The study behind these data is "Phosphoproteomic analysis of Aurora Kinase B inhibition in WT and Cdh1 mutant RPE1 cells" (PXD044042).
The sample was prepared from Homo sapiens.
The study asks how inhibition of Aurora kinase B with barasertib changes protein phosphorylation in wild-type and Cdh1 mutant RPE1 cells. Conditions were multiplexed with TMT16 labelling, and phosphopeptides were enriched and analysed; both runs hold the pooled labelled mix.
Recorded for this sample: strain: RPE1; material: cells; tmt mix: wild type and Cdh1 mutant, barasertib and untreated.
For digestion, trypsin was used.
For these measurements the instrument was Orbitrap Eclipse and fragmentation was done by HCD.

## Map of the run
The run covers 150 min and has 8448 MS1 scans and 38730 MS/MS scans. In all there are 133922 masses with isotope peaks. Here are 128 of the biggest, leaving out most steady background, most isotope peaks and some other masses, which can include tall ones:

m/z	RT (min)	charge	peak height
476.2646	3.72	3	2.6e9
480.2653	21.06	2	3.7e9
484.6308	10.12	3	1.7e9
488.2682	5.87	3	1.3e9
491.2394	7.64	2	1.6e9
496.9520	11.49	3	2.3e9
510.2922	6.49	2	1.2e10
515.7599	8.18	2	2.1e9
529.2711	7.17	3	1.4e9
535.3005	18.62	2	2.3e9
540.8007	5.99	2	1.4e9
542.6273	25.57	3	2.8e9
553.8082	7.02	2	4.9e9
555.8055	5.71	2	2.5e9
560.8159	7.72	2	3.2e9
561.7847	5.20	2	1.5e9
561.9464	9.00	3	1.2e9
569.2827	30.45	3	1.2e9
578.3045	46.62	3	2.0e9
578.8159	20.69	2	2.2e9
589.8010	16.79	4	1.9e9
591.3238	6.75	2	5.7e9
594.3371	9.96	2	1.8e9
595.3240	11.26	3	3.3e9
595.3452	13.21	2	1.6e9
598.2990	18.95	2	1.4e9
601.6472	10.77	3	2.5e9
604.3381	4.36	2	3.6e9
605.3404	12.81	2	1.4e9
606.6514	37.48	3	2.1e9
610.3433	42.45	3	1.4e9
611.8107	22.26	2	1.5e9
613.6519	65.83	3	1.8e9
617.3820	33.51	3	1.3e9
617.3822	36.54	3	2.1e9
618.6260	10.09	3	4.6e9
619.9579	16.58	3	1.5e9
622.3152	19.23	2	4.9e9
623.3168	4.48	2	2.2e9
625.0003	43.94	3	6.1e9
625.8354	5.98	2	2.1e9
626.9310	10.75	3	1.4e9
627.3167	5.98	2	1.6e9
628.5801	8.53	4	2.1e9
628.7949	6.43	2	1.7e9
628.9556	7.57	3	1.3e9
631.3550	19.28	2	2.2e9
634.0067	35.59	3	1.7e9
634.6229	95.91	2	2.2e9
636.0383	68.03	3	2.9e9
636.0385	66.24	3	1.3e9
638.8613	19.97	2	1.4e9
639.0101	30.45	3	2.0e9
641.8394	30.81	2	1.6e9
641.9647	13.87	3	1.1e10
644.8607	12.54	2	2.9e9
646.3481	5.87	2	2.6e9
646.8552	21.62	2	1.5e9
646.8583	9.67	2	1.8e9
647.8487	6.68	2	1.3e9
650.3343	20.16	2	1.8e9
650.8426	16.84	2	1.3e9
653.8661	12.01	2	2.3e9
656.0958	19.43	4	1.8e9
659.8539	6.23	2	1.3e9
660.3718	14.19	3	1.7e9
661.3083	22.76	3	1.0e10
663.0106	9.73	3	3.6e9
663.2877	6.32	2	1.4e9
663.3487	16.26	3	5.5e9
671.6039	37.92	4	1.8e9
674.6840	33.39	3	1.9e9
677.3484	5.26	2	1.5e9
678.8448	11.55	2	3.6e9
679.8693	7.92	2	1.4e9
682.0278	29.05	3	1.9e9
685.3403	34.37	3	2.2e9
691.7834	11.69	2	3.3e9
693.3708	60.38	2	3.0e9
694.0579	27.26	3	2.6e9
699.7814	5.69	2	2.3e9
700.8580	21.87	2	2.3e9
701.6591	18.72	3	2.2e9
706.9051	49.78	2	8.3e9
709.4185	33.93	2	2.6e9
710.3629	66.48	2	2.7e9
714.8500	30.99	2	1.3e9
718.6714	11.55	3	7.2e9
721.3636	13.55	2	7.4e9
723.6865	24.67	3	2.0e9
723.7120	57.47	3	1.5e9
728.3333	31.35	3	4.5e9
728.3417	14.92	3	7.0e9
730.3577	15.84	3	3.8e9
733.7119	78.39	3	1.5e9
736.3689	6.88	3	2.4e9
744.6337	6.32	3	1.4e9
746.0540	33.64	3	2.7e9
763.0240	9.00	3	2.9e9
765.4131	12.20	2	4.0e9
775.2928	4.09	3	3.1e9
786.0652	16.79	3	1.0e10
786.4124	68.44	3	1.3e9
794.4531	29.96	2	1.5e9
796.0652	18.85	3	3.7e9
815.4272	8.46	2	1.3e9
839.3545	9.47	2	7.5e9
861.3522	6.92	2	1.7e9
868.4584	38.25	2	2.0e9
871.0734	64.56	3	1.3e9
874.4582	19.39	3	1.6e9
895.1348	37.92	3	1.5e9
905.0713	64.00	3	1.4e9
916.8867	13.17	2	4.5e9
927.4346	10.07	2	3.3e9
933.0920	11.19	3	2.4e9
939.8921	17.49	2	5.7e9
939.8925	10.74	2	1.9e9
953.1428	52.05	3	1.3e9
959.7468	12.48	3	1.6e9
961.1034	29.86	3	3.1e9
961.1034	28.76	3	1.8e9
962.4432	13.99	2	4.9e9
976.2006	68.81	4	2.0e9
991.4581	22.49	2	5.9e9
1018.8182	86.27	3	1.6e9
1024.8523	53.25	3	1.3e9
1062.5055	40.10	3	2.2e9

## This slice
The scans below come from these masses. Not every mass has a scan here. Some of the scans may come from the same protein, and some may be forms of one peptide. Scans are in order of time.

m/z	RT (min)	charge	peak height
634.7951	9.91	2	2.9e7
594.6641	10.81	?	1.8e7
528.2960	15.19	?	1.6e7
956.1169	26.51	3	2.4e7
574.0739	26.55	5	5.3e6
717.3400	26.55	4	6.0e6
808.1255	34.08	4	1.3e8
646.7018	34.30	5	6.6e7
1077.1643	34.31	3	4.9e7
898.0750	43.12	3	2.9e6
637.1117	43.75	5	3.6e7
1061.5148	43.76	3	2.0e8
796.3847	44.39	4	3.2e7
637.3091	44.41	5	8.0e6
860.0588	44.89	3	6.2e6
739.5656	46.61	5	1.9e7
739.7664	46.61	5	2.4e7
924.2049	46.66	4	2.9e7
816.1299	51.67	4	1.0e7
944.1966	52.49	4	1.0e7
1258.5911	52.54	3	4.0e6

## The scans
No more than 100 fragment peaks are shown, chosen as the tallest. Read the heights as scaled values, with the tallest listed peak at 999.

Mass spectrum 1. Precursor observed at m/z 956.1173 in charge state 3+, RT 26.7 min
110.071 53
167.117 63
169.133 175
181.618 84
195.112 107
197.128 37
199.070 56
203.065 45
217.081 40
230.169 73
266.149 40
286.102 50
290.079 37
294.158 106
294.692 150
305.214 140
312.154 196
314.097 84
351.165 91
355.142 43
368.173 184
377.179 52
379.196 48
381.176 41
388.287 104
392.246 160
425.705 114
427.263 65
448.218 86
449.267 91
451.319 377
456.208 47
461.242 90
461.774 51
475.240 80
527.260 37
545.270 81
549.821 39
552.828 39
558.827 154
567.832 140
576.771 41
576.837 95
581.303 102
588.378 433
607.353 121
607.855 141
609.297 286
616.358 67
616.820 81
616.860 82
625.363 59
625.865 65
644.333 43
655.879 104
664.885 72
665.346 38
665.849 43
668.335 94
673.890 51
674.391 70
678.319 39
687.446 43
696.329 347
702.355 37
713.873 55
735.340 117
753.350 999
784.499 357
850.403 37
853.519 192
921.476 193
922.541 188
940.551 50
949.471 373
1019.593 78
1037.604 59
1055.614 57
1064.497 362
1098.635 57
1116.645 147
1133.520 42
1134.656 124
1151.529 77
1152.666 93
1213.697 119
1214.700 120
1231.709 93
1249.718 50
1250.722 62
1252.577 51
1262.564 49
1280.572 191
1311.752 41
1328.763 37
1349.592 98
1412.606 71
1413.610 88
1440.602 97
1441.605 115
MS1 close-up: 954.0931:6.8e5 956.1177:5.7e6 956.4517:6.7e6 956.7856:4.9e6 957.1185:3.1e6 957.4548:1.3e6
Ranking:
* [TMTpro]-SGC[Carbamidomethyl]SGPVDSEC[Carbamidomethyl]PPPPSS[Phospho]PVHK[TMTpro] | 0.99
Peak assignments: 451.319 -> y1 +K[TMTpro], 588.378 -> y2 +H, 294.692 -> y2^2, 687.446 -> y3 +V, 784.499 -> y4 +P, 616.820 -> y8^2, 665.346 -> y9^2 +P, 713.873 -> y10^2 +P, 392.246 -> b1 +[TMTpro]-S, 449.267 -> b2 +G, 609.297 -> b3 +C[Carbamidomethyl], 696.329 -> b4 +S, 753.350 -> b5 +G, 850.403 -> b6 +P, 949.471 -> b7 +V, 1064.497 -> b8 +D, 1151.529 -> b9 +S, 1280.572 -> b10 +E, 1440.602 -> b11 +C[Carbamidomethyl], 853.519 -> y5-H3PO4, 427.263 -> y5-H3PO4^2, 940.551 -> y6-H3PO4, 1037.604 -> y7-H3PO4, 1134.656 -> y8-H3PO4, 567.832 -> y8-H3PO4^2, 1231.709 -> y9-H3PO4, 616.358 -> y9-H3PO4^2, 1328.763 -> y10-H3PO4, 664.885 -> y10-H3PO4^2, 678.319 -> b4-H2O, 735.340 -> b5-H2O, 1133.520 -> b9-H2O, 1262.564 -> b10-H2O, 581.303 -> a3, 668.335 -> a4, 921.476 -> a7, 1252.577 -> a10, 1412.606 -> a11, 167.117 -> internal PP-CO, 169.133 -> internal PV-CO, 195.112 -> internal PP, 197.128 -> internal PV, 199.070 -> internal SE-H2O, 203.065 -> internal DS, 217.081 -> internal SE, 290.079 -> internal EC[Carbamidomethyl], 312.154 -> internal PVD, 355.142 -> internal C[Carbamidomethyl]PP, 379.196 -> internal PPPS, 110.071 -> Imm-H, 305.214 -> whole tag, 616.860 -> y9-H3PO4^2 13C, 665.849 -> y9^2 13C, 1413.610 -> a11 13C, 1441.605 -> b11 13C

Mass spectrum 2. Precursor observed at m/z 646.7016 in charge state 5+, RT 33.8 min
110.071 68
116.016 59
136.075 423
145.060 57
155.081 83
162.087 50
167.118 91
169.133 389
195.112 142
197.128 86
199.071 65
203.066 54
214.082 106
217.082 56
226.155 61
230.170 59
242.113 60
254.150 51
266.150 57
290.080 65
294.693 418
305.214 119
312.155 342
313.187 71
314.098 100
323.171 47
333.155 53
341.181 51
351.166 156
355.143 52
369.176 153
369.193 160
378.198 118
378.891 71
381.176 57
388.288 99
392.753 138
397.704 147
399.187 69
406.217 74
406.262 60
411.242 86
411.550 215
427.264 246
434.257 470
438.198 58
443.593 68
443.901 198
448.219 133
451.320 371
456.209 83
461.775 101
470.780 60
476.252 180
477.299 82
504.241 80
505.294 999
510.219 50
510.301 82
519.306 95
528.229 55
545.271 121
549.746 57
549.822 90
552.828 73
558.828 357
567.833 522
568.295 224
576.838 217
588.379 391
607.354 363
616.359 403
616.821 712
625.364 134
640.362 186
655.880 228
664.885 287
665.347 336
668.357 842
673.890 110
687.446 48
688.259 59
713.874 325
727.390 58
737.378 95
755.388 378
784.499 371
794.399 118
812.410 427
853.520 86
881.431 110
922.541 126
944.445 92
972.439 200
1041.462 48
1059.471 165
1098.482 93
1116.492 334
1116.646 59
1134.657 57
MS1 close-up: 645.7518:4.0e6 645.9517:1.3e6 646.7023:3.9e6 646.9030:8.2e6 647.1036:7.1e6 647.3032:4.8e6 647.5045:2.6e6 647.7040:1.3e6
Compared with scan 1, the neutral mass is about 363.14 Da heavier. The peaks in common include that scan's y1, y2, y2^2, y3, y4, y8^2, y9^2 and y10^2. Moved by the same mass: that scan's b1 to 755.388 (b4 here), b2 to 812.410 (b5 here), b3 to 972.439 (b6 here), b4 to 1059.471 (b7 here), b5 to 1116.492 (b8 here).
Ranking:
* [TMTpro]-EAYSGC[Carbamidomethyl]SGPVDSEC[Carbamidomethyl]PPPPSS[Phospho]PVHK[TMTpro] | 0.99
Peak assignments: 451.320 -> y1 +K[TMTpro], 588.379 -> y2 +H, 294.693 -> y2^2, 687.446 -> y3 +V, 784.499 -> y4 +P, 392.753 -> y4^2, 476.252 -> y5^2 +S[Phospho], 568.295 -> y7^2 +PS, 616.821 -> y8^2 +P, 411.550 -> y8^3, 665.347 -> y9^2 +P, 443.901 -> y9^3, 713.874 -> y10^2 +P, 434.257 -> b1 +[TMTpro]-E, 505.294 -> b2 +A, 668.357 -> b3 +Y, 755.388 -> b4 +S, 812.410 -> b5 +G, 972.439 -> b6 +C[Carbamidomethyl], 1059.471 -> b7 +S, 1116.492 -> b8 +G, 853.520 -> y5-H3PO4, 427.264 -> y5-H3PO4^2, 470.780 -> y6-H3PO4^2, 519.306 -> y7-H3PO4^2, 1134.657 -> y8-H3PO4, 567.833 -> y8-H3PO4^2, 616.359 -> y9-H3PO4^2, 664.885 -> y10-H3PO4^2, 737.378 -> b4-H2O, 794.399 -> b5-H2O, 1041.462 -> b7-H2O, 1098.482 -> b8-H2O, 406.262 -> a1, 477.299 -> a2, 640.362 -> a3, 727.390 -> a4, 944.445 -> a6, 145.060 -> internal SG, 155.081 -> internal GP, 167.118 -> internal PP-CO, 169.133 -> internal PV-CO, 195.112 -> internal PP, 197.128 -> internal PV, 199.071 -> internal SE-H2O, 203.066 -> internal DS, 217.082 -> internal SE, 242.113 -> internal SGP, 254.150 -> internal GPV, 290.080 -> internal EC[Carbamidomethyl], 312.155 -> internal PVD, 341.181 -> internal SGPV, 355.143 -> internal C[Carbamidomethyl]PP, 369.176 -> internal GPVD, 399.187 -> internal PVDS, 528.229 -> internal PVDSE, 688.259 -> internal PVDSEC[Carbamidomethyl], 110.071 -> Imm-H, 136.075 -> Imm-Y, 305.214 -> whole tag

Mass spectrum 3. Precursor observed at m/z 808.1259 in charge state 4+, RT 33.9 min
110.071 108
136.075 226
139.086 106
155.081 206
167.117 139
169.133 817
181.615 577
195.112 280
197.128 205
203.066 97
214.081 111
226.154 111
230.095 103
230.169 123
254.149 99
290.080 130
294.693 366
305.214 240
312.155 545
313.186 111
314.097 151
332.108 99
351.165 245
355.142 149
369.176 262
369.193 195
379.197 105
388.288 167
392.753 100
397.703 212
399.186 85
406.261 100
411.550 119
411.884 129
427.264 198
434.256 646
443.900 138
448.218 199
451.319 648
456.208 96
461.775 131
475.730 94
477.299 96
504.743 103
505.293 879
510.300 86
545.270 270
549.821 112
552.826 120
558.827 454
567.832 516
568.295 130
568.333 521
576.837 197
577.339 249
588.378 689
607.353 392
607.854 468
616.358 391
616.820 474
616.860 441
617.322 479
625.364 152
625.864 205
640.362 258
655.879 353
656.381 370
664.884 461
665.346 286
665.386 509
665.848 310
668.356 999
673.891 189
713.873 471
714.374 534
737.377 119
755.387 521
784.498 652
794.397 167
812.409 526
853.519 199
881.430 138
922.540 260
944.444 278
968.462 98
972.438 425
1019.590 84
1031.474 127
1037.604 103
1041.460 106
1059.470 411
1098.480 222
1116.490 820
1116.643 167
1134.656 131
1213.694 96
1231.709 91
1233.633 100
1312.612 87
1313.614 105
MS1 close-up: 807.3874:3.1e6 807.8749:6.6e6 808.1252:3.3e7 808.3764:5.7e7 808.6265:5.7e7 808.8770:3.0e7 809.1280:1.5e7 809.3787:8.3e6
Same neutral mass as scan 2, in a different charge state and at about the same time. Shared peaks include scan 2's y4, y4^2, y7^2, y8^2, y8^3, y9^2, y9^3 and y10^2.
Ranking:
* [TMTpro]-EAYSGC[Carbamidomethyl]SGPVDSEC[Carbamidomethyl]PPPPSS[Phospho]PVHK[TMTpro] | 0.99
Peak assignments: 451.319 -> y1 +K[TMTpro], 588.378 -> y2 +H, 294.693 -> y2^2, 784.498 -> y4 +PV, 392.753 -> y4^2, 568.295 -> y7^2 +PSS[Phospho], 379.197 -> y7^3, 616.820 -> y8^2 +P, 411.550 -> y8^3, 665.346 -> y9^2 +P, 443.900 -> y9^3, 713.873 -> y10^2 +P, 434.256 -> b1 +[TMTpro]-E, 505.293 -> b2 +A, 668.356 -> b3 +Y, 755.387 -> b4 +S, 812.409 -> b5 +G, 972.438 -> b6 +C[Carbamidomethyl], 1059.470 -> b7 +S, 1116.490 -> b8 +G, 1312.612 -> b10 +PV, 853.519 -> y5-H3PO4, 427.264 -> y5-H3PO4^2, 1037.604 -> y7-H3PO4, 1134.656 -> y8-H3PO4, 567.832 -> y8-H3PO4^2, 1231.709 -> y9-H3PO4, 616.358 -> y9-H3PO4^2, 664.884 -> y10-H3PO4^2, 737.377 -> b4-H2O, 794.397 -> b5-H2O, 1041.460 -> b7-H2O, 1098.480 -> b8-H2O, 406.261 -> a1, 477.299 -> a2, 640.362 -> a3, 944.444 -> a6, 1031.474 -> a7, 155.081 -> internal GP, 167.117 -> internal PP-CO, 169.133 -> internal PV-CO, 195.112 -> internal PP, 197.128 -> internal PV, 203.066 -> internal DS, 254.149 -> internal GPV, 290.080 -> internal EC[Carbamidomethyl], 312.155 -> internal PVD, 314.097 -> internal DSE-H2O, 332.108 -> internal DSE, 355.142 -> internal C[Carbamidomethyl]PP, 369.176 -> internal GPVD, 399.186 -> internal PVDS, 110.071 -> Imm-H, 136.075 -> Imm-Y, 305.214 -> whole tag, 411.884 -> y8^3 13C, 568.333 -> y8-H3PO4^2 13C, 616.860 -> y9-H3PO4^2 13C, 617.322 -> y8^2 13C, 665.386 -> y10-H3PO4^2 13C, 665.848 -> y9^2 13C, 714.374 -> y10^2 13C, 1313.614 -> b10 13C

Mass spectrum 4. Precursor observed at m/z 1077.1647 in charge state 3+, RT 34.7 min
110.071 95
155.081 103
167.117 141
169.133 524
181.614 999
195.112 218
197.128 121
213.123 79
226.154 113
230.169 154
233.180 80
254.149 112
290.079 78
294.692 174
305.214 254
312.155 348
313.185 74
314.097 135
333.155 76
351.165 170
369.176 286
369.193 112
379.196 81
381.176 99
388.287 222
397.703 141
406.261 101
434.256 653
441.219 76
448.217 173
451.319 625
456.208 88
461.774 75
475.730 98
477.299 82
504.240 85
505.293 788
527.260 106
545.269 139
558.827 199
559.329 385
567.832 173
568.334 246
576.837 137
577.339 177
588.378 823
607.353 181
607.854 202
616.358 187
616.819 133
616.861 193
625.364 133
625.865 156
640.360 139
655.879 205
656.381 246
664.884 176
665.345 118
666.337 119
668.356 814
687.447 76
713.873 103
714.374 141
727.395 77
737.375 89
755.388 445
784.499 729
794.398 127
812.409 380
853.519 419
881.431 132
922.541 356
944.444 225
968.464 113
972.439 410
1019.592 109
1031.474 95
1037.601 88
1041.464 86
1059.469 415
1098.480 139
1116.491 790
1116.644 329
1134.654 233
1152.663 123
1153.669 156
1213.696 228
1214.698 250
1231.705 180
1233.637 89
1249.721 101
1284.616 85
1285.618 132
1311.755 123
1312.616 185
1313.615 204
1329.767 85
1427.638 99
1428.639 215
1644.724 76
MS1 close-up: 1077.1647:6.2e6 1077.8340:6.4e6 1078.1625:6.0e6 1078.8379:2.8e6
The same neutral mass as scan 2, at another charge. The peaks in common include scan 2's y1, y2, y2^2, y3, y4, y8^2, y9^2 and y10^2.
Ranking:
* [TMTpro]-EAYSGC[Carbamidomethyl]SGPVDSEC[Carbamidomethyl]PPPPSS[Phospho]PVHK[TMTpro] | 0.95
Peak assignments: 451.319 -> y1 +K[TMTpro], 588.378 -> y2 +H, 294.692 -> y2^2, 687.447 -> y3 +V, 784.499 -> y4 +P, 616.819 -> y8^2, 665.345 -> y9^2 +P, 713.873 -> y10^2 +P, 434.256 -> b1 +[TMTpro]-E, 505.293 -> b2 +A, 668.356 -> b3 +Y, 755.388 -> b4 +S, 812.409 -> b5 +G, 972.439 -> b6 +C[Carbamidomethyl], 1059.469 -> b7 +S, 1116.491 -> b8 +G, 1312.616 -> b10 +PV, 1427.638 -> b11 +D, 853.519 -> y5-H3PO4, 1037.601 -> y7-H3PO4, 1134.654 -> y8-H3PO4, 567.832 -> y8-H3PO4^2, 1231.705 -> y9-H3PO4, 616.358 -> y9-H3PO4^2, 664.884 -> y10-H3PO4^2, 737.375 -> b4-H2O, 794.398 -> b5-H2O, 1041.464 -> b7-H2O, 1098.480 -> b8-H2O, 406.261 -> a1, 477.299 -> a2, 640.360 -> a3, 727.395 -> a4, 944.444 -> a6, 1031.474 -> a7, 1284.616 -> a10, 155.081 -> internal GP, 167.117 -> internal PP-CO, 169.133 -> internal PV-CO, 195.112 -> internal PP, 197.128 -> internal PV, 254.149 -> internal GPV, 290.079 -> internal EC[Carbamidomethyl], 312.155 -> internal PVD, 369.176 -> internal GPVD, 379.196 -> internal PPPS, 110.071 -> Imm-H, 305.214 -> whole tag, 616.861 -> y9-H3PO4^2 13C, 714.374 -> y10^2 13C, 1285.618 -> a10 13C, 1313.615 -> b10 13C

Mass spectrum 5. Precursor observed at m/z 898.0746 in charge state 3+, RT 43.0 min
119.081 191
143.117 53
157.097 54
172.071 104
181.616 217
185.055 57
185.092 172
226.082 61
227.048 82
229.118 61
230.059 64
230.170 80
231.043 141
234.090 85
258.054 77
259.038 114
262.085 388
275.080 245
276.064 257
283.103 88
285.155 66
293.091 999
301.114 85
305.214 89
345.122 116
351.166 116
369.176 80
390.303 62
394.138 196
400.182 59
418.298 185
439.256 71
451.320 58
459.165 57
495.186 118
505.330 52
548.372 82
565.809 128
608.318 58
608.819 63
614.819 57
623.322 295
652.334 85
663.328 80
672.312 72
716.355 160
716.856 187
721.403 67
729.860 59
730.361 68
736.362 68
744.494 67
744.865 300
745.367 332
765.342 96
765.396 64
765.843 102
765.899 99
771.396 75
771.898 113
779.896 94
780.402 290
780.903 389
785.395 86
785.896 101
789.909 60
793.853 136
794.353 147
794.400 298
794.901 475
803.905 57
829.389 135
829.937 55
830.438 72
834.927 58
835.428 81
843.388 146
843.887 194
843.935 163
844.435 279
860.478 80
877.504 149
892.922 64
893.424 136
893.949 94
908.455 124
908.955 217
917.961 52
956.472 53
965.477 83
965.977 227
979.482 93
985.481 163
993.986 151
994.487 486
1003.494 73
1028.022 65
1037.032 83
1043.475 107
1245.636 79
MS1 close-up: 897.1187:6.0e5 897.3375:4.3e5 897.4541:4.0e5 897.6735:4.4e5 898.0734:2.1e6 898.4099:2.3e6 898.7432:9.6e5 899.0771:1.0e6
Ranking:
* [TMTpro]-LSSERPSS[Phospho]DGEGVVENGITTC[Carbamidomethyl]N | 0.55
* [TMTpro]-LSSERPS[Phospho]SDGEGVVENGITTC[Carbamidomethyl]N | 0.45
Peak assignments, taking the likeliest candidate: 293.091 -> y2 +C[Carbamidomethyl]N, 394.138 -> y3 +T, 495.186 -> y4 +T, 418.298 -> b1 +[TMTpro]-L, 505.330 -> b2 +S, 721.403 -> b4 +SE, 877.504 -> b5 +R, 439.256 -> b5^2, 672.312 -> b9^2, 765.342 -> b11^2 +GE, 793.853 -> b12^2 +G, 843.388 -> b13^2 +V, 892.922 -> b14^2 +V, 275.080 -> y2-H2O, 276.064 -> y2-NH3, 860.478 -> b5-NH3, 565.809 -> b8-H3PO4^2, 1245.636 -> b9-H3PO4, 623.322 -> b9-H3PO4^2, 716.355 -> b11-H3PO4^2, 744.865 -> b12-H3PO4^2, 794.400 -> b13-H3PO4^2, 843.935 -> b14-H3PO4^2, 908.455 -> b15-H3PO4^2, 965.477 -> b16-H3PO4^2, 993.986 -> b17-H3PO4^2, 390.303 -> a1, 283.103 -> internal ENG-H2O, 285.155 -> internal NGI, 301.114 -> internal ENG, 400.182 -> internal VENG, 305.214 -> whole tag, 716.856 -> b11-H3PO4^2 13C, 745.367 -> b12-H3PO4^2 13C, 765.843 -> b11^2 13C, 794.353 -> b12^2 13C, 794.901 -> b13-H3PO4^2 13C, 843.887 -> b13^2 13C, 844.435 -> b14-H3PO4^2 13C, 893.424 -> b14^2 13C, 908.955 -> b15-H3PO4^2 13C

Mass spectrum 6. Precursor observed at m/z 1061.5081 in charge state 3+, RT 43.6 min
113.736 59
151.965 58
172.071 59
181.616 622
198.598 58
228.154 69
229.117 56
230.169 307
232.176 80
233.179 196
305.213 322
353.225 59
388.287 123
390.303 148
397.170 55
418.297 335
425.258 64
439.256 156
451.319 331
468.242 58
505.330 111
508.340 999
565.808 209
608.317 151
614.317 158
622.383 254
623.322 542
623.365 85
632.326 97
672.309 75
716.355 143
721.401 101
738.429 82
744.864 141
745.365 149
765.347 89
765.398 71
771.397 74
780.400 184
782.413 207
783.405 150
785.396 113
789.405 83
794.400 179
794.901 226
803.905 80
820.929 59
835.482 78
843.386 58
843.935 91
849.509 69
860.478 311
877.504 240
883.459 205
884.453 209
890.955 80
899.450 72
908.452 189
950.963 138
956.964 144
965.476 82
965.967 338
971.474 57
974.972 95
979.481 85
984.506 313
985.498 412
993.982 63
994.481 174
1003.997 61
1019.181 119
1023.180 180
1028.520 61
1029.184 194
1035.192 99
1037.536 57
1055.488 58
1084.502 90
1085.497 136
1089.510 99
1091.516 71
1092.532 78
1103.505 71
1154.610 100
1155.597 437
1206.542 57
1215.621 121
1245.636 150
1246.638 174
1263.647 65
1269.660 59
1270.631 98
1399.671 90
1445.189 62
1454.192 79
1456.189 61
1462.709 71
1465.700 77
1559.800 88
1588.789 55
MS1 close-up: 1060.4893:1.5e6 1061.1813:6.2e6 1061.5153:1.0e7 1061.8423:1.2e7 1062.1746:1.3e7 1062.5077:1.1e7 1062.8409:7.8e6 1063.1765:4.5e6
Ranking:
* [TMTpro]-LSSERPSS[Phospho]DGEGVVEN[Deamidated]GITTC[Carbamidomethyl]NGK[TMTpro] | 0.90
Peak assignments: 451.319 -> y1 +K[TMTpro], 508.340 -> y2 +G, 622.383 -> y3 +N, 782.413 -> y4 +C[Carbamidomethyl], 883.459 -> y5 +T, 984.506 -> y6 +T, 1154.610 -> y8 +GI, 418.297 -> b1 +[TMTpro]-L, 505.330 -> b2 +S, 721.401 -> b4 +SE, 877.504 -> b5 +R, 439.256 -> b5^2, 672.309 -> b9^2, 765.347 -> b11^2 +GE, 843.386 -> b13^2 +GV, 860.478 -> b5-NH3, 565.808 -> b8-H3PO4^2, 1245.636 -> b9-H3PO4, 623.322 -> b9-H3PO4^2, 716.355 -> b11-H3PO4^2, 744.864 -> b12-H3PO4^2, 794.400 -> b13-H3PO4^2, 843.935 -> b14-H3PO4^2, 908.452 -> b15-H3PO4^2, 965.967 -> b16-H3PO4^2, 994.481 -> b17-H3PO4^2, 390.303 -> a1, 849.509 -> a5, 172.071 -> internal NG, 229.117 -> internal VE, 305.213 -> whole tag, 745.365 -> b12-H3PO4^2 13C, 794.901 -> b13-H3PO4^2 13C, 1246.638 -> b9-H3PO4 13C

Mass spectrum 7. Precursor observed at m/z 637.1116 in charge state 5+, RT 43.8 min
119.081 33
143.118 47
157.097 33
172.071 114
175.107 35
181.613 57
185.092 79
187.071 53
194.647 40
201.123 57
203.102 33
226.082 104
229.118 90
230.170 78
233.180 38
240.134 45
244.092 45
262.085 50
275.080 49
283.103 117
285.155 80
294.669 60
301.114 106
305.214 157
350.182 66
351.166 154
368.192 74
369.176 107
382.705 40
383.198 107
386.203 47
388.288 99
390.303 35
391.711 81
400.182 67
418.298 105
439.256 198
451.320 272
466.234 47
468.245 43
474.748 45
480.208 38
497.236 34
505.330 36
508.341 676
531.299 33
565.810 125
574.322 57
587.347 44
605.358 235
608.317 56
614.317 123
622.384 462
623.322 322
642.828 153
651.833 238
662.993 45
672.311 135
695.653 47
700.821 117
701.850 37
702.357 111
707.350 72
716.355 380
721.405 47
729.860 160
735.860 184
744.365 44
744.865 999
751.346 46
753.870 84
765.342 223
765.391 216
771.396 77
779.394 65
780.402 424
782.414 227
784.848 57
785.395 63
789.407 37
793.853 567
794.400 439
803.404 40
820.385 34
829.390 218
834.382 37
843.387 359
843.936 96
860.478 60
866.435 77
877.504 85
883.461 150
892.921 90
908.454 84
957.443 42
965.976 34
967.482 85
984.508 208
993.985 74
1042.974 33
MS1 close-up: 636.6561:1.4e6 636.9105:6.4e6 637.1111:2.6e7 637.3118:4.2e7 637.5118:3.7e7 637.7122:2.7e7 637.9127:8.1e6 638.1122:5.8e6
Compared with scan 6, the neutral mass is about 0.98 Da lighter. Recurring here: scan 6's b11^2, b13^2, y1, y2, y3, y4, y5 and y6.
Ranking:
* [TMTpro]-LSSERPSS[Phospho]DGEGVVENGITTC[Carbamidomethyl]NGK[TMTpro] | 0.75
* [TMTpro]-LSSERPS[Phospho]SDGEGVVENGITTC[Carbamidomethyl]NGK[TMTpro] | 0.20
Peak assignments, taking the likeliest candidate: 451.320 -> y1 +K[TMTpro], 508.341 -> y2 +G, 622.384 -> y3 +N, 782.414 -> y4 +C[Carbamidomethyl], 391.711 -> y4^2, 883.461 -> y5 +T, 984.508 -> y6 +T, 418.298 -> b1 +[TMTpro]-L, 505.330 -> b2 +S, 721.405 -> b4 +SE, 877.504 -> b5 +R, 439.256 -> b5^2, 531.299 -> b7^2 +PS, 672.311 -> b9^2 +S[Phospho]D, 700.821 -> b10^2 +G, 765.342 -> b11^2 +E, 793.853 -> b12^2 +G, 843.387 -> b13^2 +V, 892.921 -> b14^2 +V, 957.443 -> b15^2 +E, 1042.974 -> b17^2 +NG, 605.358 -> y3-NH3, 765.391 -> y4-NH3, 383.198 -> y4-NH3^2, 866.435 -> y5-NH3, 967.482 -> y6-NH3, 860.478 -> b5-NH3, 565.810 -> b8-H3PO4^2, 623.322 -> b9-H3PO4^2, 651.833 -> b10-H3PO4^2, 716.355 -> b11-H3PO4^2, 744.865 -> b12-H3PO4^2, 784.848 -> b12-H2O^2, 794.400 -> b13-H3PO4^2, 834.382 -> b13-H2O^2, 843.936 -> b14-H3PO4^2, 908.454 -> b15-H3PO4^2, 993.985 -> b17-H3PO4^2, 390.303 -> a1, 157.097 -> internal GV, 172.071 -> internal NG, 175.107 -> internal TT-CO, 185.092 -> internal PS, 187.071 -> internal GE, 201.123 -> internal VE-CO, 203.102 -> internal TT, 226.082 -> internal EN-H2O, 229.118 -> internal VE, 244.092 -> internal EN, 262.085 -> internal TC[Carbamidomethyl], 275.080 -> internal C[Carbamidomethyl]N, 283.103 -> internal ENG-H2O, 285.155 -> internal NGI, 301.114 -> internal ENG, 386.203 -> internal NGIT, 400.182 -> internal VENG, 305.214 -> whole tag

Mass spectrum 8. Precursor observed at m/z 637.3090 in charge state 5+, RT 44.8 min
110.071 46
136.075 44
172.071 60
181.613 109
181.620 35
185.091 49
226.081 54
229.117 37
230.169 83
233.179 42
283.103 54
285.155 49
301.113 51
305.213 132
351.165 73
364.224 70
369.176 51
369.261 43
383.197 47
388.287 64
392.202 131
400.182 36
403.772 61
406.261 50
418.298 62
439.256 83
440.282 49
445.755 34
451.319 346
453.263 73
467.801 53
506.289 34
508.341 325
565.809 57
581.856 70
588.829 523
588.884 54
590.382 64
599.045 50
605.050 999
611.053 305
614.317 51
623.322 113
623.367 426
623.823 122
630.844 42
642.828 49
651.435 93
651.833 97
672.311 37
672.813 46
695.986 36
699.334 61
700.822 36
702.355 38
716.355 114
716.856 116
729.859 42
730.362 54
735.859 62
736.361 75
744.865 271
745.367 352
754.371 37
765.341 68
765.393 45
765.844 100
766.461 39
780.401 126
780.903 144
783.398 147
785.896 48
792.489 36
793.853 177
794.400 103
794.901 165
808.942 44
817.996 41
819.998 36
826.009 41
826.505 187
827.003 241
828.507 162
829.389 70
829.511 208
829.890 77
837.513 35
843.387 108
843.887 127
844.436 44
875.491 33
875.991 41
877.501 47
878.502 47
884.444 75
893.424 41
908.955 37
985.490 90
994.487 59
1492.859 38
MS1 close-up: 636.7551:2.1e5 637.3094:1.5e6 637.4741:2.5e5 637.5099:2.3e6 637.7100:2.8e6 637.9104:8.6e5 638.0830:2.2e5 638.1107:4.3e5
The same neutral mass as scan 6, in a different charge state. A modification may sit on another residue here, which would move the fragments between the two sites. Shared peaks include scan 6's b1, b5, b5^2, b9^2, b11^2, b13^2, y1 and y2.
Ranking:
* [TMTpro]-LSSERPS[Phospho]SDGEGVVENGITTC[Carbamidomethyl]N[Deamidated]GK[TMTpro] | 0.90
Peak assignments: 451.319 -> y1 +K[TMTpro], 508.341 -> y2 +G, 623.367 -> y3 +N[Deamidated], 783.398 -> y4 +C[Carbamidomethyl], 392.202 -> y4^2, 884.444 -> y5 +T, 985.490 -> y6 +T, 418.298 -> b1 +[TMTpro]-L, 877.501 -> b5, 439.256 -> b5^2, 672.311 -> b9^2, 700.822 -> b10^2 +G, 765.341 -> b11^2 +E, 793.853 -> b12^2 +G, 843.387 -> b13^2 +V, 765.393 -> y4-H2O, 565.809 -> b8-H3PO4^2, 623.322 -> b9-H3PO4^2, 651.833 -> b10-H3PO4^2, 716.355 -> b11-H3PO4^2, 744.865 -> b12-H3PO4^2, 794.400 -> b13-H3PO4^2, 283.103 -> internal ENG-H2O, 285.155 -> internal NGI, 301.113 -> internal ENG, 400.182 -> internal VENG, 305.213 -> whole tag, 623.823 -> b9-H3PO4^2 13C, 672.813 -> b9^2 13C, 716.856 -> b11-H3PO4^2 13C, 745.367 -> b12-H3PO4^2 13C, 765.844 -> b11^2 13C, 794.901 -> b13-H3PO4^2 13C, 843.887 -> b13^2 13C, 878.502 -> b5 13C

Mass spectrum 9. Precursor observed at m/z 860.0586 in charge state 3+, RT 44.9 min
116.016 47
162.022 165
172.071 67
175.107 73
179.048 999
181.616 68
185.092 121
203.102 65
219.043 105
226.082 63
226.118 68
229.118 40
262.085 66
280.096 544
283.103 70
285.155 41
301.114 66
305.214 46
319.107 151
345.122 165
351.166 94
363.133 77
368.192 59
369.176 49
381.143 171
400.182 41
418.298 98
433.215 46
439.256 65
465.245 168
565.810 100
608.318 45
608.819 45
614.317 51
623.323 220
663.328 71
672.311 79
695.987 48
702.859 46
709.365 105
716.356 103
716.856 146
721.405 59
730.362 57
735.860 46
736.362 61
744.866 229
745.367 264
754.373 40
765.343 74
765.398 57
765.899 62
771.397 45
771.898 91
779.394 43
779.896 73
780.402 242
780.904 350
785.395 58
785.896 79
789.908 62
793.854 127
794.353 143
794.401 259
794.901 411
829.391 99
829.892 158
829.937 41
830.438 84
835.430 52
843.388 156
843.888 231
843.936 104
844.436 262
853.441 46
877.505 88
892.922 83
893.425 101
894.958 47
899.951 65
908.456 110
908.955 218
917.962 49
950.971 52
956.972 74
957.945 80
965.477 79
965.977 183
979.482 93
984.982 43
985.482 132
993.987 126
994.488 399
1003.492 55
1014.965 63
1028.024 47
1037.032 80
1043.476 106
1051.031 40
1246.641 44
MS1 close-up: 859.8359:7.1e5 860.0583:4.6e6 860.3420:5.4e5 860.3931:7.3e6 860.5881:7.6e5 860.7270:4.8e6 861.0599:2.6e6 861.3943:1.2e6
Compared with scan 6, the neutral mass is about 604.35 Da lighter. The peaks in common include scan 6's b1, b4, b5, b5^2, b9^2, b11^2 and b13^2.
Ranking:
* [TMTpro]-LSSERPSS[Phospho]DGEGVVENGITTC[Carbamidomethyl] | 0.55
* [TMTpro]-LSSERPS[Phospho]SDGEGVVENGITTC[Carbamidomethyl] | 0.45
Peak assignments, taking the likeliest candidate: 179.048 -> y1 +C[Carbamidomethyl], 280.096 -> y2 +T, 381.143 -> y3 +T, 418.298 -> b1 +[TMTpro]-L, 721.405 -> b4 +SSE, 877.505 -> b5 +R, 439.256 -> b5^2, 672.311 -> b9^2, 765.343 -> b11^2 +GE, 793.854 -> b12^2 +G, 843.388 -> b13^2 +V, 892.922 -> b14^2 +V, 262.085 -> y2-H2O, 363.133 -> y3-H2O, 565.810 -> b8-H3PO4^2, 623.323 -> b9-H3PO4^2, 716.356 -> b11-H3PO4^2, 744.866 -> b12-H3PO4^2, 794.401 -> b13-H3PO4^2, 843.936 -> b14-H3PO4^2, 908.456 -> b15-H3PO4^2, 965.477 -> b16-H3PO4^2, 993.987 -> b17-H3PO4^2, 283.103 -> internal ENG-H2O, 285.155 -> internal NGI, 301.114 -> internal ENG, 400.182 -> internal VENG, 305.214 -> whole tag, 716.856 -> b11-H3PO4^2 13C, 745.367 -> b12-H3PO4^2 13C, 794.353 -> b12^2 13C, 794.901 -> b13-H3PO4^2 13C, 843.888 -> b13^2 13C, 893.425 -> b14^2 13C, 908.955 -> b15-H3PO4^2 13C

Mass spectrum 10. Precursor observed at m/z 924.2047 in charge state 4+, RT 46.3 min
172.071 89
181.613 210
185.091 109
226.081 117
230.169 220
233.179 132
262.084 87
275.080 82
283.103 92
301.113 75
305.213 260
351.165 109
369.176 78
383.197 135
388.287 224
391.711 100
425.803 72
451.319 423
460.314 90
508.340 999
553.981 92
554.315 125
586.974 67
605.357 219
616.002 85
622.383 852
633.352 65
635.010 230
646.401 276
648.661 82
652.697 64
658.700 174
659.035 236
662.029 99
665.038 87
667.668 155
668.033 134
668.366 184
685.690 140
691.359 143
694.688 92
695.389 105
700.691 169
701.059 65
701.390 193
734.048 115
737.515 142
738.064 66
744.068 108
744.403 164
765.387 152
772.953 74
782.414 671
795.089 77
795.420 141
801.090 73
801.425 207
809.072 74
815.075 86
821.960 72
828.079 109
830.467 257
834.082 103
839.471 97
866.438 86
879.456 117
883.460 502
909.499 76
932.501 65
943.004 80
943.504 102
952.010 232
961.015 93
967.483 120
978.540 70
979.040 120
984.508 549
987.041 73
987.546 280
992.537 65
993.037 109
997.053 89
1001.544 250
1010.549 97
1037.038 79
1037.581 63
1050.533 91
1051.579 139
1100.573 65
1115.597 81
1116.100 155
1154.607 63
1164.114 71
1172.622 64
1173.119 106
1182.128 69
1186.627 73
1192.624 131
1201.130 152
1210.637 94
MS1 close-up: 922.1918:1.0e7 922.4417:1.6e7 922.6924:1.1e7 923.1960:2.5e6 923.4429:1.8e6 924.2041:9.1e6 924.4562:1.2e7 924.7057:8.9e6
Ranking:
* [TMTpro]-K[TMTpro]LS[Phospho]SERPSS[Phospho]DGEGVVENGITTC[Carbamidomethyl]NGK[TMTpro] | 0.50
* [TMTpro]-K[TMTpro]LS[Phospho]SERPS[Phospho]SDGEGVVENGITTC[Carbamidomethyl]NGK[TMTpro] | 0.40
* [TMTpro]-K[TMTpro]LSS[Phospho]ERPSS[Phospho]DGEGVVENGITTC[Carbamidomethyl]NGK[TMTpro] | 0.05
Peak assignments, taking the likeliest candidate: 451.319 -> y1 +K[TMTpro], 508.340 -> y2 +G, 622.383 -> y3 +N, 782.414 -> y4 +C[Carbamidomethyl], 391.711 -> y4^2, 883.460 -> y5 +T, 984.508 -> y6 +T, 1154.607 -> y8 +GI, 737.515 -> b1 +[TMTpro]-K[TMTpro], 425.803 -> b2^2 +L, 695.389 -> b6^2, 605.357 -> y3-NH3, 765.387 -> y4-NH3, 383.197 -> y4-NH3^2, 866.438 -> y5-NH3, 967.483 -> y6-NH3, 460.314 -> b3-H3PO4^2, 646.401 -> b6-H3PO4^2, 879.456 -> b10-H3PO4^2, 1050.533 -> b14-H3PO4^2, 283.103 -> internal ENG-H2O, 301.113 -> internal ENG, 305.213 -> whole tag

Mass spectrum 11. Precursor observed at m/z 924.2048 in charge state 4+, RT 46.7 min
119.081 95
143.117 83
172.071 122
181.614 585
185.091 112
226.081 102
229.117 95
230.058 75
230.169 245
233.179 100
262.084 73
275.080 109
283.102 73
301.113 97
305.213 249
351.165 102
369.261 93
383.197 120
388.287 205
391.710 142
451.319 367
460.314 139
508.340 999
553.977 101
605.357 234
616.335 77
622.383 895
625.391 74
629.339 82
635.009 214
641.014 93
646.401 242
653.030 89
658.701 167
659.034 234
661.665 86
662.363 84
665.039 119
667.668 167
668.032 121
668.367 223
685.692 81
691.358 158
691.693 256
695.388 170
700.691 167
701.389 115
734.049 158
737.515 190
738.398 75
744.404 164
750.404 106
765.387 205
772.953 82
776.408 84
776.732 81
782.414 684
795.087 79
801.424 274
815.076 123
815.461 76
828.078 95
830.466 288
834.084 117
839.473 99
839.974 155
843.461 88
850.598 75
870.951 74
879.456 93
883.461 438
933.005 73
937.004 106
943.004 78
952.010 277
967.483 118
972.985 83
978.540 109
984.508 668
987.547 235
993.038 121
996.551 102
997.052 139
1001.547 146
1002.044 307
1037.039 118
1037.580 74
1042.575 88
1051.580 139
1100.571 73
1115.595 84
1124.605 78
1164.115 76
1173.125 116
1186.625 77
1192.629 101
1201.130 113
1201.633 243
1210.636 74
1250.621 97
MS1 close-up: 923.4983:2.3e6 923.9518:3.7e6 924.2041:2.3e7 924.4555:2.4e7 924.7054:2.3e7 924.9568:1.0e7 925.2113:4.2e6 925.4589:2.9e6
Ranking:
* [TMTpro]-K[TMTpro]LS[Phospho]SERPSS[Phospho]DGEGVVENGITTC[Carbamidomethyl]NGK[TMTpro] | 0.45
* [TMTpro]-K[TMTpro]LS[Phospho]SERPS[Phospho]SDGEGVVENGITTC[Carbamidomethyl]NGK[TMTpro] | 0.35
Peak assignments, taking the likeliest candidate: 451.319 -> y1 +K[TMTpro], 508.340 -> y2 +G, 622.383 -> y3 +N, 782.414 -> y4 +C[Carbamidomethyl], 391.710 -> y4^2, 883.461 -> y5 +T, 984.508 -> y6 +T, 737.515 -> b1 +[TMTpro]-K[TMTpro], 369.261 -> b1^2, 850.598 -> b2 +L, 695.388 -> b6^2, 605.357 -> y3-NH3, 765.387 -> y4-NH3, 383.197 -> y4-NH3^2, 967.483 -> y6-NH3, 460.314 -> b3-H3PO4^2, 646.401 -> b6-H3PO4^2, 879.456 -> b10-H3PO4^2, 283.102 -> internal ENG-H2O, 301.113 -> internal ENG, 305.213 -> whole tag

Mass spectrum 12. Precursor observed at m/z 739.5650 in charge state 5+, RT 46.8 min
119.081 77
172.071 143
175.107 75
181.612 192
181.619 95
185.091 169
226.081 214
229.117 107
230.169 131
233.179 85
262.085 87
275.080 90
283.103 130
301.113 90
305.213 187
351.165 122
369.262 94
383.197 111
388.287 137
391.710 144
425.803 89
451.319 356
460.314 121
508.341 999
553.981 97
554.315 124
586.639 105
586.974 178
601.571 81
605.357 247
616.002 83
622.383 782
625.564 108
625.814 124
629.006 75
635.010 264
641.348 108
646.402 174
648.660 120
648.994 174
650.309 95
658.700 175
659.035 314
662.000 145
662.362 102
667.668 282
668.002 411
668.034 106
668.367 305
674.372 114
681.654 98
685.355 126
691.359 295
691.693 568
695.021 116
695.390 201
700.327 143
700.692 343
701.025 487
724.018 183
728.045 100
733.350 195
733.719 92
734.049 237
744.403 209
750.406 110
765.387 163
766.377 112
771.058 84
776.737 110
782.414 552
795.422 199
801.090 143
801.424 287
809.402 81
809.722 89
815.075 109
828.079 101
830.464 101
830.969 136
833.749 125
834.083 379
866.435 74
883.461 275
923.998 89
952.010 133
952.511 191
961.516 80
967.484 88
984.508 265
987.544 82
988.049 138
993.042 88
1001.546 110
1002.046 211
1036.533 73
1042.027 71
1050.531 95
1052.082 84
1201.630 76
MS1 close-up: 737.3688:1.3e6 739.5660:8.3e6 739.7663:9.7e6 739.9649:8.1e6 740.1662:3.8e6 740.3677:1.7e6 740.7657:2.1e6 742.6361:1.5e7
Against scan 6, this peptide measures about 511.29 Da heavier. Recurring here: scan 6's y1, y2, y3, y4, y5 and y6.
Ranking:
* [TMTpro]-K[TMTpro]LS[Phospho]SERPSS[Phospho]DGEGVVENGITTC[Carbamidomethyl]NGK[TMTpro] | 0.55
* [TMTpro]-K[TMTpro]LS[Phospho]SERPS[Phospho]SDGEGVVENGITTC[Carbamidomethyl]NGK[TMTpro] | 0.35
* [TMTpro]-K[TMTpro]LSS[Phospho]ERPSS[Phospho]DGEGVVENGITTC[Carbamidomethyl]NGK[TMTpro] | 0.05
Peak assignments, taking the likeliest candidate: 451.319 -> y1 +K[TMTpro], 508.341 -> y2 +G, 622.383 -> y3 +N, 782.414 -> y4 +C[Carbamidomethyl], 391.710 -> y4^2, 883.461 -> y5 +T, 984.508 -> y6 +T, 369.262 -> b1^2 +[TMTpro]-K[TMTpro], 425.803 -> b2^2 +L, 695.390 -> b6^2, 700.327 -> b13^3, 733.350 -> b14^3 +V, 766.377 -> b15^3 +V, 605.357 -> y3-NH3, 765.387 -> y4-NH3, 383.197 -> y4-NH3^2, 866.435 -> y5-NH3, 967.484 -> y6-NH3, 460.314 -> b3-H3PO4^2, 646.402 -> b6-H3PO4^2, 1050.531 -> b14-H3PO4^2, 283.103 -> internal ENG-H2O, 301.113 -> internal ENG, 305.213 -> whole tag

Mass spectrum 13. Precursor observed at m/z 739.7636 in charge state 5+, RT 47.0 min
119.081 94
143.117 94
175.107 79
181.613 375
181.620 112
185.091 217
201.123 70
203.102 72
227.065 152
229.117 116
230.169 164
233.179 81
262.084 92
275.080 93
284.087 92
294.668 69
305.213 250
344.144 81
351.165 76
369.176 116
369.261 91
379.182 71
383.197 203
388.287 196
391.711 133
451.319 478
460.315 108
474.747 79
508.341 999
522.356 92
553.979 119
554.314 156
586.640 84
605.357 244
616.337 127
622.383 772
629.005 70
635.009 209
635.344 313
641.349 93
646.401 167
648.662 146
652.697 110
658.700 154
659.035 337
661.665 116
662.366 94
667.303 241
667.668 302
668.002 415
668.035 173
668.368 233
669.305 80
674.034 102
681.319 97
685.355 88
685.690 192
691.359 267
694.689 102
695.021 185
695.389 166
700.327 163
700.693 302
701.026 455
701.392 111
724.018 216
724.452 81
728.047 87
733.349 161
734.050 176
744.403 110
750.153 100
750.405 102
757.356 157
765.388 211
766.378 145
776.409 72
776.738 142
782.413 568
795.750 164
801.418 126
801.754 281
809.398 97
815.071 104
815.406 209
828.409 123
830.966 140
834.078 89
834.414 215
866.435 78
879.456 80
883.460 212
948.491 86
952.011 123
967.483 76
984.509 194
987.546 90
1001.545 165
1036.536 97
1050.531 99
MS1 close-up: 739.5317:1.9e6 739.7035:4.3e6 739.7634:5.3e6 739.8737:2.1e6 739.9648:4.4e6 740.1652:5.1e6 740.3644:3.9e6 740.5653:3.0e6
Against scan 8, the neutral mass is about 512.27 Da heavier. Shared peaks include that scan's y1 and y2. Moved by the same mass, divided by the ion's charge: that scan's b5^2 to 695.389 (b6^2 here).
Ranking:
* [TMTpro]-K[TMTpro]LS[Phospho]SERPS[Phospho]SDGEGVVEN[Deamidated]GITTC[Carbamidomethyl]NGK[TMTpro] | 0.70
* [TMTpro]-K[TMTpro]LS[Phospho]SERPSS[Phospho]DGEGVVENGITTC[Carbamidomethyl]NGK[TMTpro] with an M+1 precursor | 0.10
* [TMTpro]-K[TMTpro]LS[Phospho]SERPS[Phospho]SDGEGVVENGITTC[Carbamidomethyl]NGK[TMTpro] with an M+1 precursor | 0.05
Peak assignments, taking the likeliest candidate: 451.319 -> y1 +K[TMTpro], 508.341 -> y2 +G, 622.383 -> y3 +N, 782.413 -> y4 +C[Carbamidomethyl], 391.711 -> y4^2, 883.460 -> y5 +T, 984.509 -> y6 +T, 369.261 -> b1^2 +[TMTpro]-K[TMTpro], 695.389 -> b6^2, 681.319 -> b12^3, 700.327 -> b13^3 +G, 733.349 -> b14^3 +V, 766.378 -> b15^3 +V, 605.357 -> y3-NH3, 765.388 -> y4-NH3, 383.197 -> y4-NH3^2, 866.435 -> y5-NH3, 967.483 -> y6-NH3, 460.315 -> b3-H3PO4^2, 646.401 -> b6-H3PO4^2, 879.456 -> b10-H3PO4^2, 1050.531 -> b14-H3PO4^2, 344.144 -> internal VEN[Deamidated], 305.213 -> whole tag

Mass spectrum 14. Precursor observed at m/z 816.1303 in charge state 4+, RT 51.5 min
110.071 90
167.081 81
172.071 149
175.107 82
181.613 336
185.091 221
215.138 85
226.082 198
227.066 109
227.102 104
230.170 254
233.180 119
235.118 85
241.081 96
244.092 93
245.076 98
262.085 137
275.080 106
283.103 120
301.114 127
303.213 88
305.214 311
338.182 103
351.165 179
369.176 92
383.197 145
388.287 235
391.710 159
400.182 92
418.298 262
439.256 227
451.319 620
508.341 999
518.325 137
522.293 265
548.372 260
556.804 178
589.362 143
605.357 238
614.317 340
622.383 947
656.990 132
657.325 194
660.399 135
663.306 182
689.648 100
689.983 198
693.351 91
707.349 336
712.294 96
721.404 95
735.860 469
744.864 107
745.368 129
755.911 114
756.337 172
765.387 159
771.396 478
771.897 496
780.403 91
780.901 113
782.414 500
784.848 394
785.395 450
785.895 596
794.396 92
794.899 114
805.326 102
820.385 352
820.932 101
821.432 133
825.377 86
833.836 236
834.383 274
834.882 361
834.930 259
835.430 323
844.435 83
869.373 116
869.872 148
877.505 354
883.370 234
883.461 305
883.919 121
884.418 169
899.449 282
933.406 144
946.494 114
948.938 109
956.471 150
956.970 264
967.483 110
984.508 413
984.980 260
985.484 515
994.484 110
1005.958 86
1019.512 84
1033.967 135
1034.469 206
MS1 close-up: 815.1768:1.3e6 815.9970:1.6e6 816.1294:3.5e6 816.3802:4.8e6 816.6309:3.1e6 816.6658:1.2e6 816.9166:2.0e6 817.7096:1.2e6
Against scan 8, this peptide measures about 78.98 Da heavier. Recurring here: scan 8's b1, b5, b5^2, y1 and y2.
Ranking:
* [TMTpro]-LSSERPS[Phospho]S[Phospho]DGEGVVENGITTC[Carbamidomethyl]NGK[TMTpro] | 0.99
Peak assignments: 451.319 -> y1 +K[TMTpro], 508.341 -> y2 +G, 622.383 -> y3 +N, 782.414 -> y4 +C[Carbamidomethyl], 391.710 -> y4^2, 883.461 -> y5 +T, 984.508 -> y6 +T, 418.298 -> b1 +[TMTpro]-L, 721.404 -> b4 +SSE, 877.505 -> b5 +R, 439.256 -> b5^2, 712.294 -> b9^2, 805.326 -> b11^2 +GE, 833.836 -> b12^2 +G, 883.370 -> b13^2 +V, 605.357 -> y3-NH3, 765.387 -> y4-NH3, 383.197 -> y4-NH3^2, 967.483 -> y6-NH3, 522.293 -> b7-H3PO4^2, 663.306 -> b9-H3PO4^2, 756.337 -> b11-H3PO4^2, 784.848 -> b12-H3PO4^2, 834.383 -> b13-H3PO4^2, 883.919 -> b14-H3PO4^2, 1033.967 -> b17-H3PO4^2, 226.082 -> internal GEG-H2O, 244.092 -> internal GEG, 283.103 -> internal ENG-H2O, 301.114 -> internal ENG, 400.182 -> internal VENG, 305.214 -> whole tag, 834.882 -> b13-H3PO4^2 13C, 884.418 -> b14-H3PO4^2 13C, 1034.469 -> b17-H3PO4^2 13C

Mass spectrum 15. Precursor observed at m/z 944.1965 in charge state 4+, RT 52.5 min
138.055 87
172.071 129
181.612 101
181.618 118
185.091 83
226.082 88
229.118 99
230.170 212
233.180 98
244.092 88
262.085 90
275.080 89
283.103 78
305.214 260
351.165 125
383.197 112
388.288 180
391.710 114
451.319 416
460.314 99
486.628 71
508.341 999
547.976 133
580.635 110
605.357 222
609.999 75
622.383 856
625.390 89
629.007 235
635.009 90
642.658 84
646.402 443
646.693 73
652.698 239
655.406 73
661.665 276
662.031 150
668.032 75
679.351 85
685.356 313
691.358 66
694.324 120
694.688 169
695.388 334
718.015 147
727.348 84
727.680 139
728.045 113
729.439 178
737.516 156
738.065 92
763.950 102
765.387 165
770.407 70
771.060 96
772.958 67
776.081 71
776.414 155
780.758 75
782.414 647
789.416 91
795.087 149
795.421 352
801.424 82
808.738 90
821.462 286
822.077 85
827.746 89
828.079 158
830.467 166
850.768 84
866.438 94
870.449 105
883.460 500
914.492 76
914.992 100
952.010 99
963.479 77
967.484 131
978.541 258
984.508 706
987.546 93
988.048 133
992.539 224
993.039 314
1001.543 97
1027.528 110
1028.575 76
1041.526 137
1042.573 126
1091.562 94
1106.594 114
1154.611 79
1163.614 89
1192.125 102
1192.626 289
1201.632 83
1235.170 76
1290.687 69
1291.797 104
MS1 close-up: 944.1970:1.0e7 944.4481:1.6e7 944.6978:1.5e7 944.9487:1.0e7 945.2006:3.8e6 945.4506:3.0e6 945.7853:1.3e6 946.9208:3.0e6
Compared with scan 14, this peptide measures about 512.26 Da heavier. Shared peaks include scan 14's y1, y2, y3, y4, y4^2, y5 and y6. Shifted by that mass, divided by the ion's charge: that scan's b5^2 to 695.388 (b6^2 here).
Ranking:
* [TMTpro]-K[TMTpro]LS[Phospho]SERPS[Phospho]S[Phospho]DGEGVVENGITTC[Carbamidomethyl]NGK[TMTpro] | 0.80
* [TMTpro]-K[TMTpro]LSS[Phospho]ERPS[Phospho]S[Phospho]DGEGVVENGITTC[Carbamidomethyl]NGK[TMTpro] | 0.05
Peak assignments, taking the likeliest candidate: 451.319 -> y1 +K[TMTpro], 508.341 -> y2 +G, 622.383 -> y3 +N, 782.414 -> y4 +C[Carbamidomethyl], 391.710 -> y4^2, 883.460 -> y5 +T, 984.508 -> y6 +T, 1154.611 -> y8 +GI, 737.516 -> b1 +[TMTpro]-K[TMTpro], 695.388 -> b6^2, 605.357 -> y3-NH3, 765.387 -> y4-NH3, 383.197 -> y4-NH3^2, 866.438 -> y5-NH3, 967.484 -> y6-NH3, 789.416 -> y12-H2O^2, 460.314 -> b3-H3PO4^2, 1291.797 -> b6-H3PO4, 646.402 -> b6-H3PO4^2, 226.082 -> internal GEG-H2O, 244.092 -> internal GEG, 305.214 -> whole tag

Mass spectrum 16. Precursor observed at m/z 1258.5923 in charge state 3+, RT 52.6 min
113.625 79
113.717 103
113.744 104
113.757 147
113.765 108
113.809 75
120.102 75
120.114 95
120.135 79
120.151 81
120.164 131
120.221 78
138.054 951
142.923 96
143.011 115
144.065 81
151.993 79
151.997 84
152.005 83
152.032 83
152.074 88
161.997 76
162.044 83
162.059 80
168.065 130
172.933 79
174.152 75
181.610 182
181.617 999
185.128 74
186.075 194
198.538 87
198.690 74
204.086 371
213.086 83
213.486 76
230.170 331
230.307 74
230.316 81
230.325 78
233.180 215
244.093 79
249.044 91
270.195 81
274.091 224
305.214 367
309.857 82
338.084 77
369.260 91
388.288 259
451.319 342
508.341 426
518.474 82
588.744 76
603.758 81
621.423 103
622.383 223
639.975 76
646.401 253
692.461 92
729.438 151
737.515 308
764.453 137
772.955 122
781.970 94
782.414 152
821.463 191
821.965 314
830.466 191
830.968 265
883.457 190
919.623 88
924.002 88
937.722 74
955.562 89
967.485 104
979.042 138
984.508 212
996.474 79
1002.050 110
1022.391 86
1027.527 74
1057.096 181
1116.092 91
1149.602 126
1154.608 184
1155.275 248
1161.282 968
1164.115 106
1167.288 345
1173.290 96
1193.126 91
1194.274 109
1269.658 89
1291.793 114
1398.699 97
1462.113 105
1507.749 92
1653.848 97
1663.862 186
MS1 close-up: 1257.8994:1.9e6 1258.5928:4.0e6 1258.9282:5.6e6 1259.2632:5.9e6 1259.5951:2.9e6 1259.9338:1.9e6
Against scan 14, this peptide measures about 512.26 Da heavier. Recurring here: scan 14's y1, y2, y3, y4, y5 and y6.
Ranking:
* [TMTpro]-K[TMTpro]LS[Phospho]SERPS[Phospho]S[Phospho]DGEGVVENGITTC[Carbamidomethyl]NGK[TMTpro] | 0.55
* [TMTpro]-K[TMTpro]LSS[Phospho]ERPS[Phospho]S[Phospho]DGEGVVENGITTC[Carbamidomethyl]NGK[TMTpro] | 0.30
Peak assignments, taking the likeliest candidate: 451.319 -> y1 +K[TMTpro], 508.341 -> y2 +G, 622.383 -> y3 +N, 782.414 -> y4 +C[Carbamidomethyl], 883.457 -> y5 +T, 984.508 -> y6 +T, 1154.608 -> y8 +GI, 737.515 -> b1 +[TMTpro]-K[TMTpro], 369.260 -> b1^2, 967.485 -> y6-NH3, 919.623 -> b3-H3PO4, 1291.793 -> b6-H3PO4, 646.401 -> b6-H3PO4^2, 305.214 -> whole tag

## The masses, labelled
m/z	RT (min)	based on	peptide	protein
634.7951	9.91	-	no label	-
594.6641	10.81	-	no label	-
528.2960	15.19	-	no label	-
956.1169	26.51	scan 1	[TMTpro]-SGC[Carbamidomethyl]SGPVDSEC[Carbamidomethyl]PPPPSS[Phospho]PVHK[TMTpro]	AFAP1
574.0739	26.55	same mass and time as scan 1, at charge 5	[TMTpro]-SGC[Carbamidomethyl]SGPVDSEC[Carbamidomethyl]PPPPSS[Phospho]PVHK[TMTpro]	AFAP1
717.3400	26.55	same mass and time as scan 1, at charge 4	[TMTpro]-SGC[Carbamidomethyl]SGPVDSEC[Carbamidomethyl]PPPPSS[Phospho]PVHK[TMTpro]	AFAP1
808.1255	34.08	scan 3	[TMTpro]-EAYSGC[Carbamidomethyl]SGPVDSEC[Carbamidomethyl]PPPPSS[Phospho]PVHK[TMTpro]	AFAP1
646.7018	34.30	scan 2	[TMTpro]-EAYSGC[Carbamidomethyl]SGPVDSEC[Carbamidomethyl]PPPPSS[Phospho]PVHK[TMTpro]	AFAP1
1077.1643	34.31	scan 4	[TMTpro]-EAYSGC[Carbamidomethyl]SGPVDSEC[Carbamidomethyl]PPPPSS[Phospho]PVHK[TMTpro]	AFAP1
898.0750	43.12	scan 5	[TMTpro]-LSSERPSS[Phospho]DGEGVVENGITTC[Carbamidomethyl]N (site uncertain)	AFAP1
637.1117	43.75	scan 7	[TMTpro]-LSSERPSS[Phospho]DGEGVVENGITTC[Carbamidomethyl]NGK[TMTpro] (site uncertain)	AFAP1
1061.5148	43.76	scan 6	[TMTpro]-LSSERPSS[Phospho]DGEGVVEN[Deamidated]GITTC[Carbamidomethyl]NGK[TMTpro]	AFAP1
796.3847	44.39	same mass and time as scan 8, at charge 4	[TMTpro]-LSSERPS[Phospho]SDGEGVVENGITTC[Carbamidomethyl]N[Deamidated]GK[TMTpro]	AFAP1
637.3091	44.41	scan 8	[TMTpro]-LSSERPS[Phospho]SDGEGVVENGITTC[Carbamidomethyl]N[Deamidated]GK[TMTpro]	AFAP1
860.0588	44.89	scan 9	[TMTpro]-LSSERPSS[Phospho]DGEGVVENGITTC[Carbamidomethyl] (site uncertain)	AFAP1
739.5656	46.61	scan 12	[TMTpro]-K[TMTpro]LS[Phospho]SERPSS[Phospho]DGEGVVENGITTC[Carbamidomethyl]NGK[TMTpro] (site uncertain)	AFAP1
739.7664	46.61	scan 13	[TMTpro]-K[TMTpro]LS[Phospho]SERPS[Phospho]SDGEGVVEN[Deamidated]GITTC[Carbamidomethyl]NGK[TMTpro] (modification uncertain)	AFAP1
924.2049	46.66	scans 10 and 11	[TMTpro]-K[TMTpro]LS[Phospho]SERPSS[Phospho]DGEGVVENGITTC[Carbamidomethyl]NGK[TMTpro] (site uncertain)	AFAP1
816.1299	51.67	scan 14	[TMTpro]-LSSERPS[Phospho]S[Phospho]DGEGVVENGITTC[Carbamidomethyl]NGK[TMTpro]	AFAP1
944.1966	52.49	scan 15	[TMTpro]-K[TMTpro]LS[Phospho]SERPS[Phospho]S[Phospho]DGEGVVENGITTC[Carbamidomethyl]NGK[TMTpro] (site uncertain)	AFAP1
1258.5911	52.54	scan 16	[TMTpro]-K[TMTpro]LS[Phospho]SERPS[Phospho]S[Phospho]DGEGVVENGITTC[Carbamidomethyl]NGK[TMTpro] (site uncertain)	AFAP1

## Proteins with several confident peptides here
- Scans 1, 2, 3, 4, 5, 6, 7, 8, 9, 10, 12, 13, 14, 15 and 16: 6 peptides of Actin filament-associated protein 1 (AFAP1, Q8N556). These scans cover residues 246-269 and 275-299 of its 730 residues. Scan 11 may belong here too.